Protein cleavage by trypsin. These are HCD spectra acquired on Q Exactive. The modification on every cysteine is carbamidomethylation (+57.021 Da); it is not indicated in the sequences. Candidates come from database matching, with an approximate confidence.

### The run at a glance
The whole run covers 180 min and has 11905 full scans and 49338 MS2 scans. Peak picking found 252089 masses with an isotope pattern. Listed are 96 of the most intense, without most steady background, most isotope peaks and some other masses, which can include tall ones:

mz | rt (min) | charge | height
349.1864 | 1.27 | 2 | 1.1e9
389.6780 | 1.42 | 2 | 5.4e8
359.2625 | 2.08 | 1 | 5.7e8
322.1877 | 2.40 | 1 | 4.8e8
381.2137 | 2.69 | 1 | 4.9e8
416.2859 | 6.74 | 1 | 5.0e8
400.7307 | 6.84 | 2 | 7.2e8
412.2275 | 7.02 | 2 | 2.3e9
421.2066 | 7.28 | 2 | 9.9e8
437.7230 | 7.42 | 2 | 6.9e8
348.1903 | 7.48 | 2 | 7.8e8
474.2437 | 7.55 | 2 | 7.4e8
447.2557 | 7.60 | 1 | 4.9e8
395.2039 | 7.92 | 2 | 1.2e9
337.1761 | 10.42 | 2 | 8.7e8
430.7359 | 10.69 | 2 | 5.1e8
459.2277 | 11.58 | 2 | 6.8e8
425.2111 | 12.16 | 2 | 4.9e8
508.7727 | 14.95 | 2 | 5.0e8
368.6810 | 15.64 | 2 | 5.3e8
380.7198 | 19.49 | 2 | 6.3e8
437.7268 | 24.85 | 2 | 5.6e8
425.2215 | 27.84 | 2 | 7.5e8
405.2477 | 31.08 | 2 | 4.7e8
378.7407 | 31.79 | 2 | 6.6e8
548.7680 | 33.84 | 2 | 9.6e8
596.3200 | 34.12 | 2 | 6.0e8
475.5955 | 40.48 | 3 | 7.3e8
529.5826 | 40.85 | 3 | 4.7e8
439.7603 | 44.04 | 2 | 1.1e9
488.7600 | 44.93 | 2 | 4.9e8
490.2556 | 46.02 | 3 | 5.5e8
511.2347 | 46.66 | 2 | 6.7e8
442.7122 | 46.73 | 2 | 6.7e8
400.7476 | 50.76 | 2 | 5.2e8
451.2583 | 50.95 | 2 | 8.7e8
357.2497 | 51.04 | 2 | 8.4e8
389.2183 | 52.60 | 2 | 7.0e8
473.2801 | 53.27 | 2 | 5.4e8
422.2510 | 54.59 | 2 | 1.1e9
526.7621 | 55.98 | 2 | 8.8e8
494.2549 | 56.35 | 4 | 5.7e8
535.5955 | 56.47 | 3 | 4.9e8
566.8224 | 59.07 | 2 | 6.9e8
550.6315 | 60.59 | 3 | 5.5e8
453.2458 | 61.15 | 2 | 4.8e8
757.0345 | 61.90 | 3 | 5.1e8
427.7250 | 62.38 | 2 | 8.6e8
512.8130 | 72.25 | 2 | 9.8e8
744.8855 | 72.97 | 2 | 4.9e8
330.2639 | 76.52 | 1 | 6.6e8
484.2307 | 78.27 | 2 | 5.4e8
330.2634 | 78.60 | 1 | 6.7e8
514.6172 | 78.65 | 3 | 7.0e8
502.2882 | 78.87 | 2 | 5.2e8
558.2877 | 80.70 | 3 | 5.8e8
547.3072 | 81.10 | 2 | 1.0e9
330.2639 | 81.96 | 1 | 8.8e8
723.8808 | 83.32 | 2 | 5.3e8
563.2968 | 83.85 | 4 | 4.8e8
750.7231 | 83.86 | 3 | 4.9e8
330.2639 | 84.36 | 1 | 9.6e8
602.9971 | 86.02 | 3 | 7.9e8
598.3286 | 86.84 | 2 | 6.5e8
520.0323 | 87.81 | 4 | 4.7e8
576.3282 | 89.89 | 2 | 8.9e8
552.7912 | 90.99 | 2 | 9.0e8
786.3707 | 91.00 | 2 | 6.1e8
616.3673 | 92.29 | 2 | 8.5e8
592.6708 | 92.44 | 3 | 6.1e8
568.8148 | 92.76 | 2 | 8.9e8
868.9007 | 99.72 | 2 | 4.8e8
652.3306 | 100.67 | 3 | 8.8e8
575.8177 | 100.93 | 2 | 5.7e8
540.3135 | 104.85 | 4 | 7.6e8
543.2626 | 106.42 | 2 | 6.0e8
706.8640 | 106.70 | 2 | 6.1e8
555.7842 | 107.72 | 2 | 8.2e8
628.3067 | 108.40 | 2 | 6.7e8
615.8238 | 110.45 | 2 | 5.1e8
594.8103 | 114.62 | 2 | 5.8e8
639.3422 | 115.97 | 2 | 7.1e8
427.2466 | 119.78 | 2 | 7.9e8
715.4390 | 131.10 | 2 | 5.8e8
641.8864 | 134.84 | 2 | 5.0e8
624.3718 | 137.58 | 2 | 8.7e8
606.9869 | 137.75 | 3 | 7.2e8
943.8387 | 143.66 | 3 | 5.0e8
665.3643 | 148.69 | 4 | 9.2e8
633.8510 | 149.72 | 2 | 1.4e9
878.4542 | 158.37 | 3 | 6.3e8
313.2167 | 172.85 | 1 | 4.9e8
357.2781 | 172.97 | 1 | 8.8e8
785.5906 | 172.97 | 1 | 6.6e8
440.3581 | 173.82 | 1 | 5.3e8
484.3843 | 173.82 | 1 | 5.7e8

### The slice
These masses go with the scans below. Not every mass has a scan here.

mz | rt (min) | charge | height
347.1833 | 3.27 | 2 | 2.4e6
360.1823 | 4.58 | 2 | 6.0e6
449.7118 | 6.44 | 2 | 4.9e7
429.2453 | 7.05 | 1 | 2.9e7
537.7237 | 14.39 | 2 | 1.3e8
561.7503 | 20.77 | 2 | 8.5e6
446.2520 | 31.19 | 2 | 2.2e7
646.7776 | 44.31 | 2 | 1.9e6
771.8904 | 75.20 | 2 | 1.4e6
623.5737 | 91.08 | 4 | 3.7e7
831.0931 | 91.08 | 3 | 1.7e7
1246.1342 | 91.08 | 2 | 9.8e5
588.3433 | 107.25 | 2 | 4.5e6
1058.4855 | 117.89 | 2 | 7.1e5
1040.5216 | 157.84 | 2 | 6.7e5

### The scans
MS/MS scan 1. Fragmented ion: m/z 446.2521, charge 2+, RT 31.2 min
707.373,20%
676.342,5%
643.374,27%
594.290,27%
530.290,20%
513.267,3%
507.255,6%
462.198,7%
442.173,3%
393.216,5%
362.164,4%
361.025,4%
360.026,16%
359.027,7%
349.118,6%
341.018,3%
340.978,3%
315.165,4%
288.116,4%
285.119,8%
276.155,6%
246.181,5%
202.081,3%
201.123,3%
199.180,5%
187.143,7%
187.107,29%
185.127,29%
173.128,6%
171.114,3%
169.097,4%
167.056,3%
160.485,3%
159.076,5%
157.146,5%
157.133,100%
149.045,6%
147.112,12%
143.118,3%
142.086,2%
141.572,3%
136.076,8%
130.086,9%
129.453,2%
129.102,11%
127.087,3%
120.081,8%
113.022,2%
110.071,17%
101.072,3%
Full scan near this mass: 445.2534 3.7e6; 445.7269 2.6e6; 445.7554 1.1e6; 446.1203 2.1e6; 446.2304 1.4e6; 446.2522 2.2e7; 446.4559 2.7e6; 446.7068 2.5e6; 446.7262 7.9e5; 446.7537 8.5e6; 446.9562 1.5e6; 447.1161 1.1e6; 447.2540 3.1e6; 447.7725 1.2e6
Putative peptide: ALLSNM[+15.9949]VK
Chance of being right: 0.99
What each peak is: 157.13 a2, 185.13 b2, 594.29 y5, 643.37 y6-CH4SO, 707.37 y6, 530.29 y5-CH4SO, 147.11 y1, 129.10 y1-H2O, 130.09 y1-NH3, 462.20 LSNM[+15.9949] internal, 507.26 y4, 173.13 LS-CO internal, 349.12 SNM[+15.9949] internal, 393.22 y3, 246.18 y2, 315.17 LSN internal, 201.12 LS internal, 202.08 SN internal

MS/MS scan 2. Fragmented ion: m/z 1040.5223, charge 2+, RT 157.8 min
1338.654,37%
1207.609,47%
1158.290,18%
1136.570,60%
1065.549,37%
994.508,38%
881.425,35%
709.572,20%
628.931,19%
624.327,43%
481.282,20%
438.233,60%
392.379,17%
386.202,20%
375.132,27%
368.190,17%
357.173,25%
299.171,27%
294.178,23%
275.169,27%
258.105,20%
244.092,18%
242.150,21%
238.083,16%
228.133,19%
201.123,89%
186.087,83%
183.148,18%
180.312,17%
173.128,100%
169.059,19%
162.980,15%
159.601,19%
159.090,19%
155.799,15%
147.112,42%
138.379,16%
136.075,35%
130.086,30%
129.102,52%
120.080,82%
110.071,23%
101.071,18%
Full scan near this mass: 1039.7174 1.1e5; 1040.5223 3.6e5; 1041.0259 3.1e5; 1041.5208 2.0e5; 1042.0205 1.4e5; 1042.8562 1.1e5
Putative peptide: SIGQLNEMAAALQESVSGFK
Chance of being right: 0.99
What each peak is: 173.13 a2, 201.12 b2, 186.09 GQ internal, 120.08 imm. F, 438.23 y4, 1136.57 y11, 129.10 y1-H2O, 1207.61 y12, 624.33 y6, 147.11 y1, 994.51 y9, 1338.65 y13, 1065.55 y10, 881.43 y8, 130.09 y1-NH3, 375.13 NEM internal, 357.17 LNE internal, 294.18 y2, 386.20 b4, 258.11 QE internal, 481.28 b5-H2O, 228.13 LN internal, 244.09 NE internal, 101.07 imm. Q, 368.19 b4-H2O

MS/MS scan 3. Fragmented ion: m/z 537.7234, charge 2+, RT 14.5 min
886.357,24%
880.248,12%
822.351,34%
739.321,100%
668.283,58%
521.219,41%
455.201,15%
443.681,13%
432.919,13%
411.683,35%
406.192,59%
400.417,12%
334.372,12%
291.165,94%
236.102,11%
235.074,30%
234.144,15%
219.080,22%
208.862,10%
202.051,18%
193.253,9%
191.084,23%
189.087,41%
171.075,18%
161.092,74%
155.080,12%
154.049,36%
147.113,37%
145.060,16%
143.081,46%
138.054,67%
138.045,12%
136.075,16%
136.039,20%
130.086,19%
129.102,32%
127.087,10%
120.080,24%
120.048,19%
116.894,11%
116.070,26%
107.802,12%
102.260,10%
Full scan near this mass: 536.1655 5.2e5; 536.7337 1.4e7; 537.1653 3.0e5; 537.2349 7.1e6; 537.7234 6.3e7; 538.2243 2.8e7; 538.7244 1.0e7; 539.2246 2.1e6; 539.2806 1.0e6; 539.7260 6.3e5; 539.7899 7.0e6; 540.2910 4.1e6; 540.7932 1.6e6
Putative peptide: TSM[+15.9949]AFDDGSK
Chance of being right: 0.99
What each peak is: 739.32 y7, 291.17 y3, 161.09 a2, 406.19 y4, 668.28 y6, 521.22 y5, 189.09 b2, 147.11 y1, 411.68 y8-CH4SO++, 129.10 y1-H2O, 235.07 SM[+15.9949] internal, 886.36 y8, 120.08 imm. F, 191.08 M[+15.9949]A-CO internal, 219.08 M[+15.9949]A internal, 130.09 y1-NH3, 171.08 b2-H2O, 145.06 GS internal, 234.14 y2, 443.68 y8++

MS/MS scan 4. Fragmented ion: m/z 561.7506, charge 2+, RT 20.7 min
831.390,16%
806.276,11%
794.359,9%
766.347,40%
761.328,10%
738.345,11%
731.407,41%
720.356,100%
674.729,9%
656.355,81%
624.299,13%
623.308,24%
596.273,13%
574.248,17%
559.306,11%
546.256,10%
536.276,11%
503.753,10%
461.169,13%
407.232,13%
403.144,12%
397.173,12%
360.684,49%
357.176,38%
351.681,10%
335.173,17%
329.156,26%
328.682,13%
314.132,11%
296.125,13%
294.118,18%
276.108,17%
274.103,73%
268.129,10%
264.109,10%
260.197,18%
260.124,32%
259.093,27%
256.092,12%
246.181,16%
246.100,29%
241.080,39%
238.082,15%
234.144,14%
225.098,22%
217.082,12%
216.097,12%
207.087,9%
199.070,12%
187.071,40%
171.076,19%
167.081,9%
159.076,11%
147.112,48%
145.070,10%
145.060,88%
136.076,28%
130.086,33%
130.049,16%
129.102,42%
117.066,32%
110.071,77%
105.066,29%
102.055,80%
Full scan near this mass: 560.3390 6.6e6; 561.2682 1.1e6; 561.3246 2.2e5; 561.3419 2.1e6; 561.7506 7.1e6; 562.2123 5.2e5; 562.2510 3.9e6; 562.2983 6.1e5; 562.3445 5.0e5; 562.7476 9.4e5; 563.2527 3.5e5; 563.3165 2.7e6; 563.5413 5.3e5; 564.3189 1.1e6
Putative peptide: SGEEPSEM[+15.9949]LK
Chance of being right: 0.99
What each peak is: 720.36 y6, 145.06 b2, 102.06 imm. E, 274.10 b3, 360.68 y6++, 147.11 y1, 129.10 y1-H2O, 130.09 y1-NH3, 117.07 a2, 623.31 y5, 260.20 y2, 831.39 y7-H2O, 296.13 EPS-H2O internal, 461.17 PSEM[+15.9949] internal, 328.68 y6-CH4SO++, 407.23 y3, 256.09 b3-H2O, 403.14 b4, 536.28 y4, 314.13 EPS internal, 559.31 y5-CH4SO, 351.68 y6-H2O++

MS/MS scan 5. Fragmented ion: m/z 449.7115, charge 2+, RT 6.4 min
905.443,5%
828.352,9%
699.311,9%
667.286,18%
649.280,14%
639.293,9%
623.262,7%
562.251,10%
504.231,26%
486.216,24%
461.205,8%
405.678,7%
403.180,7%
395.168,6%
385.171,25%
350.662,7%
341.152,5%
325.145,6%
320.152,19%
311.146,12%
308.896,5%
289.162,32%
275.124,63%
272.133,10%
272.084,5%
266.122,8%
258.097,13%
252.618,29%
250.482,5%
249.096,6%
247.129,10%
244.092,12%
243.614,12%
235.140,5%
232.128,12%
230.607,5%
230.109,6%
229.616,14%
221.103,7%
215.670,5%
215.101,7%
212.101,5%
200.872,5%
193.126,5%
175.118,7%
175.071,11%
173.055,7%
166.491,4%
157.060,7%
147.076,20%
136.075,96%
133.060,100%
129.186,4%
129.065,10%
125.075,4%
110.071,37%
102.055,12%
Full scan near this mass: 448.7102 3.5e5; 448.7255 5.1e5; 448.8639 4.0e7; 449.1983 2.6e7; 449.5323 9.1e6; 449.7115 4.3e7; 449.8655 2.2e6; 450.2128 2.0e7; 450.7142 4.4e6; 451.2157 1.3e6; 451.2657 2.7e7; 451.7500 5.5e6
Putative peptide: HHQTYVN
Chance of being right: 0.95
What each peak is: 133.06 y1, 136.08 imm. Y, 275.12 b2, 110.07 imm. H, 252.62 b4++, 504.23 b4, 385.17 b3-H2O, 486.22 b4-H2O, 667.29 b5, 649.28 b5-H2O, 232.13 y2, 243.61 b4-H2O++, 247.13 a2, 639.29 a5, 266.12 HQ internal, 215.10 y2-NH3, 403.18 b3, 325.15 b5-H2O++

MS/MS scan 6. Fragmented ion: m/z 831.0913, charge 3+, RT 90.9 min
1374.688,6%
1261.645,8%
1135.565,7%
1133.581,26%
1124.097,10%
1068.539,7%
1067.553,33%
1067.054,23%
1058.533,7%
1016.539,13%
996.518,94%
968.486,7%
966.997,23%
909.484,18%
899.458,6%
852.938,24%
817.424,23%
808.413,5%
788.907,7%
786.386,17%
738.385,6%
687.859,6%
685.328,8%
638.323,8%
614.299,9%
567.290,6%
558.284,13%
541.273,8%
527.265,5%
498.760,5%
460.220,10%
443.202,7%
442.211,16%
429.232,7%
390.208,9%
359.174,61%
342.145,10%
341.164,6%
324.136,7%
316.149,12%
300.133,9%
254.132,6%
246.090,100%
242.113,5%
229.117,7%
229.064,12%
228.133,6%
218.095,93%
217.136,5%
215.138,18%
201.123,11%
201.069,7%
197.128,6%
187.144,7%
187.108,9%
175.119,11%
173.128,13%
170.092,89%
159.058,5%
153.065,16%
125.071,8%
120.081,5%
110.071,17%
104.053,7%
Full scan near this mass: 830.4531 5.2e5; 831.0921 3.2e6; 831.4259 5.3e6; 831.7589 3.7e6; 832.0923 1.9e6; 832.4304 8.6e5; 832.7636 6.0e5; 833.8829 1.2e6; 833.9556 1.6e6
Putative peptide: NMITVDLAGTTLQHPITASHGASR
Chance of being right: 0.99
What each peak is: 246.09 b2, 996.52 y10, 218.10 a2, 359.17 b3, 1067.55 y21++ 13C, 1133.58 y11, 852.94 y17++, 817.42 y16++, 1067.05 y21++, 967.00 y19++, 215.14 IT internal, 909.48 y18++, 786.39 y8, 110.07 imm. H, 442.21 b4-H2O, 1016.54 y20++, 173.13 TV-CO internal, 558.28 y11-H2O++, 316.15 TVD internal, 229.06 b2-NH3, 175.12 y1, 201.12 TV internal, 460.22 b4, 342.15 b3-NH3, 390.21 y4, 614.30 y6, 1261.65 y12, 541.27 b5-H2O, 685.33 y7, 429.23 ITVD internal, 104.05 imm. M, 788.91 y15++, 443.20 b4-NH3, 1058.53 y21-NH3++, 187.14 IT-CO internal, 229.12 DL internal, 341.16 b3-H2O, 899.46 y9, 197.13 IT-H2O internal, 687.86 y13++, 738.39 y14++, 567.29 y11++, 527.27 y5, 808.41 y16-H2O++, 498.76 y10++

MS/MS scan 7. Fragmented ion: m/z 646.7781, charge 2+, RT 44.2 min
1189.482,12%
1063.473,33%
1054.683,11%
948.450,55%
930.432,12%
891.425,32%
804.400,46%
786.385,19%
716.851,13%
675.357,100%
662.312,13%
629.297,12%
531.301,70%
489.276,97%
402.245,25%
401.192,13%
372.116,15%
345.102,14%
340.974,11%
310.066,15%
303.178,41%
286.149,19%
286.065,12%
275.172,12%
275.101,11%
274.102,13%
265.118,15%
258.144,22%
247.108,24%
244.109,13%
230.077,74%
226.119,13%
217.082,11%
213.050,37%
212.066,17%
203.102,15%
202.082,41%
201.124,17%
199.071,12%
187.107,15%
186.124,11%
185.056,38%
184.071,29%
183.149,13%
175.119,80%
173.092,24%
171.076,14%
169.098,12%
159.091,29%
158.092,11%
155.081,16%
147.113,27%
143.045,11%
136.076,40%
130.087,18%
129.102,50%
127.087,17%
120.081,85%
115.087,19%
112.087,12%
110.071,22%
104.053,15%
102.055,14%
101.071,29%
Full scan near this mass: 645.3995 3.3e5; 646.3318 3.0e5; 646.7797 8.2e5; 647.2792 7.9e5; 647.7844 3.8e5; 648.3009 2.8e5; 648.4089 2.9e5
Putative peptide: NDDGSEWSVQR
Chance of being right: 0.99
What each peak is: 675.36 y5, 489.28 y4, 175.12 y1, 230.08 b2, 948.45 y8, 804.40 y6, 202.08 a2, 303.18 y2, 213.05 b2-NH3, 1063.47 y9, 891.43 y7, 159.09 imm. W, 101.07 imm. Q, 402.25 y3, 286.15 y2-NH3, 786.39 y6-H2O, 212.07 b2-H2O, 187.11 SV internal, 345.10 b3, 102.06 imm. E, 274.10 GSE internal, 199.07 SE-H2O internal, 169.10 SV-H2O internal, 930.43 y8-H2O, 112.09 imm. R-NH3, 158.09 y1-NH3, 217.08 SE internal

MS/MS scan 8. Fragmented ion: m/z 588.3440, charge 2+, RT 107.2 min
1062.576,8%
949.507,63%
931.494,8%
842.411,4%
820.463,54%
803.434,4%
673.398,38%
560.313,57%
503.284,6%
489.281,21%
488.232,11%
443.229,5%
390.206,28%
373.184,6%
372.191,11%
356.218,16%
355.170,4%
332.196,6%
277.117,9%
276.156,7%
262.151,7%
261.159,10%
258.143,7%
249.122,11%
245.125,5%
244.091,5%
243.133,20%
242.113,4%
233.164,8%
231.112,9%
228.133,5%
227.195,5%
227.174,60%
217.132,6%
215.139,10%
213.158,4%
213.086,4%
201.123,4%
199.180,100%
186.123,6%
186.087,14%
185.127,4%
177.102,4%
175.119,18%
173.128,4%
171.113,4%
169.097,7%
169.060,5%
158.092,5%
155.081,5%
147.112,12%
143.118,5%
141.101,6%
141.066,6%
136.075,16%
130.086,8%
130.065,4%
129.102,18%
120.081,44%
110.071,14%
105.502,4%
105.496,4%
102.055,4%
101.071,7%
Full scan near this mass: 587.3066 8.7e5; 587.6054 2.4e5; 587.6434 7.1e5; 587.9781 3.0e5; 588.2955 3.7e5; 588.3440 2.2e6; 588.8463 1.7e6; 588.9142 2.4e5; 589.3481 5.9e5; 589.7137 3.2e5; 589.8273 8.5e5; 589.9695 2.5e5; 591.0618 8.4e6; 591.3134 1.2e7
Putative peptide: ILEFLAVQSR
Chance of being right: 0.99
What each peak is: 199.18 a2, 949.51 y8, 227.17 b2, 560.31 y5, 820.46 y7, 120.08 imm. F, 673.40 y6, 390.21 y3, 489.28 y4, 243.13 LE internal, 175.12 y1, 356.22 b3, 249.12 EF-CO internal, 261.16 FL internal, 215.14 LE-CO internal, 277.12 EF internal, 1062.58 y9, 233.16 FL-CO internal, 931.49 y8-H2O, 262.15 y2, 101.07 imm. Q, 332.20 FLA internal, 373.18 y3-NH3, 503.28 b4, 143.12 AV-CO internal, 228.13 VQ internal, 158.09 y1-NH3, 245.13 y2-NH3, 171.11 AV internal, 102.06 imm. E, 185.13 LA internal, 803.43 y7-NH3

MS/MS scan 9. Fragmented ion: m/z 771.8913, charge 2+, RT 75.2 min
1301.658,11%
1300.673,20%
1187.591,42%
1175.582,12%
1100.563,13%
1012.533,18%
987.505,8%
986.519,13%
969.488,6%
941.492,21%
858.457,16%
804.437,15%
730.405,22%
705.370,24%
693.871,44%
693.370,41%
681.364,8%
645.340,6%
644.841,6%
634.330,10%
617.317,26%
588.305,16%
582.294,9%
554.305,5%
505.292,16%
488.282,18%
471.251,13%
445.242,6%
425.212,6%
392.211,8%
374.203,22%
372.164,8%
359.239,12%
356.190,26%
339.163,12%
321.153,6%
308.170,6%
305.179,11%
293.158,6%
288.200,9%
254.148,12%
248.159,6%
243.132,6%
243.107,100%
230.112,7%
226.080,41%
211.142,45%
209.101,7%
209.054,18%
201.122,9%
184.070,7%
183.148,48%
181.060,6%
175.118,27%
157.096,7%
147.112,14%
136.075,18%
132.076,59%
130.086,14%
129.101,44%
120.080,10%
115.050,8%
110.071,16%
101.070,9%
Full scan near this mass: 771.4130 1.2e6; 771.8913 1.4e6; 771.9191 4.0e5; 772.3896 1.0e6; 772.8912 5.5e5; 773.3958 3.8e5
Putative peptide: NQLSNQQIEEALR
Chance of being right: 0.99
What each peak is: 243.11 b2, 1187.59 y10, 226.08 b2-NH3, 175.12 y1, 617.32 y5, 356.19 b3, 730.41 y6, 1300.67 y11, 488.28 y4, 858.46 y7, 986.52 y8, 471.25 y4-NH3, 1100.56 y9, 339.16 b3-NH3, 359.24 y3, 101.07 imm. Q, 288.20 y2, 969.49 y8-NH3, 425.21 b4-H2O

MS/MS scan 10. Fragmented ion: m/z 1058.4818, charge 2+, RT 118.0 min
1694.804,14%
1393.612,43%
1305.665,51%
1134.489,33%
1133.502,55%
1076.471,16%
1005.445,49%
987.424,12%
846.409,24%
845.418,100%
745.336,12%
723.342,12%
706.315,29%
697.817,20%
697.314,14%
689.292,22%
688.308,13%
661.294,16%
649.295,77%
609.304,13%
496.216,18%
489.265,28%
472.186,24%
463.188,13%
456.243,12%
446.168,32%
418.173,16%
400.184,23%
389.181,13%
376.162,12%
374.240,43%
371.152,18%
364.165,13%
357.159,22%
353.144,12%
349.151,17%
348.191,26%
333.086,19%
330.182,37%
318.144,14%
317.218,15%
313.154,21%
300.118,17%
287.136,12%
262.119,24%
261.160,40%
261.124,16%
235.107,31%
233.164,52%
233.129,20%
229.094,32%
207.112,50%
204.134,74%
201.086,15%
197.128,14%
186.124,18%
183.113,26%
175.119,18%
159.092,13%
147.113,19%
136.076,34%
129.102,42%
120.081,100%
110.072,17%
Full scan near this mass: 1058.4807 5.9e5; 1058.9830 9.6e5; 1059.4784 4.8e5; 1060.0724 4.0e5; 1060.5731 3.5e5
Putative peptide: LFSFNNPYGACPVCDGLGK
Chance of being right: 0.99
What each peak is: 120.08 imm. F, 845.42 y8, 649.30 y6, 204.13 y2, 1133.50 y11, 233.16 a2, 207.11 FS-CO internal, 1005.45 y9, 1393.61 y13, 374.24 y4, 129.10 y1-H2O, 261.16 b2, 330.18 b3-H2O, 136.08 imm. Y, 446.17 CDGL internal, 229.09 NN internal, 235.11 FS internal, 706.32 b6-NH3, 489.27 y5, 348.19 b3, 262.12 FN internal, 472.19 PVCD internal, 357.16 CPV internal, 697.82 y13++ 13C, 233.13 PY-CO internal, 147.11 y1, 333.09 CDG internal, 496.22 FSFN internal, 186.12 y2-H2O, 349.15 SFN internal, 261.12 PY internal, 1076.47 y10, 317.22 y3, 318.14 PYG internal, 697.31 y13++, 197.13 PV internal, 609.30 b5, 688.31 y13-H2O++, 389.18 PYGA internal, 723.34 b6, 987.42 y9-H2O, 376.16 FNN internal, 745.34 y14-H2O++

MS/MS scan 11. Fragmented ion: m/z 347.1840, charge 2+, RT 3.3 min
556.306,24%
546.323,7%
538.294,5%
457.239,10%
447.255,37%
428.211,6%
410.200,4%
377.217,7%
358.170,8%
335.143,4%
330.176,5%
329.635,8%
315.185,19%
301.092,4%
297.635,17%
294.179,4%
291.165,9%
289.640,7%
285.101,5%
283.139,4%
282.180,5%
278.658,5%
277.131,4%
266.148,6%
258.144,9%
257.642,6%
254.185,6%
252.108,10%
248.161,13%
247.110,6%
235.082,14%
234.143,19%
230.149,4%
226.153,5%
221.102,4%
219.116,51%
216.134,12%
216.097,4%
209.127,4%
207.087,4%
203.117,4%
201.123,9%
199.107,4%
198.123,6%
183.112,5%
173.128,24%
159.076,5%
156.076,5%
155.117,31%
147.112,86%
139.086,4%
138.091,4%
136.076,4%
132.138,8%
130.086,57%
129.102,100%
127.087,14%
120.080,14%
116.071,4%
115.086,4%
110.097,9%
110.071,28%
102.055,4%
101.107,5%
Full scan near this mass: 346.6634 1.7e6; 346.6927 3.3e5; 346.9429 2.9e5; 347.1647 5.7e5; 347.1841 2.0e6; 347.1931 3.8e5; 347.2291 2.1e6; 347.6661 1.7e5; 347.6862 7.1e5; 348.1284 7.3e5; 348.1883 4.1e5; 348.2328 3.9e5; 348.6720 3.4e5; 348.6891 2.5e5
Putative peptide: M[+15.9949]VVGGSK
Chance of being right: 0.80
What each peak is: 129.10 y1-H2O, 147.11 y1, 130.09 y1-NH3, 219.12 a2, 447.26 y5, 315.19 parent-CH4SO++, 234.14 y2, 216.13 y2-H2O, 291.17 y3, 546.32 y6, 247.11 b2, 282.18 b3-CH4SO, 101.11 imm. K, 183.11 b2-CH4SO, 330.18 y4-H2O

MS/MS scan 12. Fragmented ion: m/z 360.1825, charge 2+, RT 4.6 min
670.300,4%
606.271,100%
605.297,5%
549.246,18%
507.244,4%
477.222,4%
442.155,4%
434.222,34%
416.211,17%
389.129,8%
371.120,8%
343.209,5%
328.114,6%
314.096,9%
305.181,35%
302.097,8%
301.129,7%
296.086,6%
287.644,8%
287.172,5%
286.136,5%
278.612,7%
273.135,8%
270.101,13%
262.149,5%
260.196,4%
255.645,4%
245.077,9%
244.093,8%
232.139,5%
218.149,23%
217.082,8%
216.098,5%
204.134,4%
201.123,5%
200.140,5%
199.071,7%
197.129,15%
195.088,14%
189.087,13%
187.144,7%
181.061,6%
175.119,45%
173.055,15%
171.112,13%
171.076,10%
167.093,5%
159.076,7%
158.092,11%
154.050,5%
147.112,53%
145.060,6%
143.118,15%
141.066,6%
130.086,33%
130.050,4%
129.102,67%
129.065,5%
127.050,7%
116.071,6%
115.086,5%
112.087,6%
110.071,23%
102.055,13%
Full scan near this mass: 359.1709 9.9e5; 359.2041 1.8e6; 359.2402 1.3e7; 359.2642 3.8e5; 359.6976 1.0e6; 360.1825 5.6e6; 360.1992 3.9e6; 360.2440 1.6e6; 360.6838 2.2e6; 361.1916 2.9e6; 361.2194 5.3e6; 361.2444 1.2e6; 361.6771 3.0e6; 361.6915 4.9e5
Putative peptide: LGDESAK
Chance of being right: 0.99
What each peak is: 606.27 y6, 129.10 y1-H2O, 147.11 y1, 305.18 y3, 434.22 y4, 130.09 y1-NH3, 218.15 y2, 549.25 y5, 416.21 y4-H2O, 143.12 a2, 173.06 GD internal, 189.09 ES-CO internal, 171.11 b2, 102.06 imm. E, 245.08 DE internal, 217.08 ES internal, 302.10 GDE internal, 389.13 GDES internal, 159.08 SA internal, 199.07 ES-H2O internal, 145.06 GD-CO internal, 141.07 SA-H2O internal, 286.14 b3, 287.17 y3-H2O, 200.14 y2-H2O, 201.12 y2-NH3

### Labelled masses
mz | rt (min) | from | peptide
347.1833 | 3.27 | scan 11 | M[+15.9949]VVGGSK (uncertain)
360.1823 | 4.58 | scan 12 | LGDESAK
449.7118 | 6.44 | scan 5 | HHQTYVN
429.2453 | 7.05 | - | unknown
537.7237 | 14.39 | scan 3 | TSM[+15.9949]AFDDGSK
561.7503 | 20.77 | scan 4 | SGEEPSEM[+15.9949]LK
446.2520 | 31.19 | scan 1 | ALLSNM[+15.9949]VK
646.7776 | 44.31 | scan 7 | NDDGSEWSVQR
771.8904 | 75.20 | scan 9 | NQLSNQQIEEALR
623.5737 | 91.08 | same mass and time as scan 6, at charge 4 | NMITVDLAGTTLQHPITASHGASR
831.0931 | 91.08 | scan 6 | NMITVDLAGTTLQHPITASHGASR
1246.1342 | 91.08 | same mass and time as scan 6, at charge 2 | NMITVDLAGTTLQHPITASHGASR
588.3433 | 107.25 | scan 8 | ILEFLAVQSR
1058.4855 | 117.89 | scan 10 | LFSFNNPYGACPVCDGLGK
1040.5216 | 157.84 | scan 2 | SIGQLNEMAAALQESVSGFK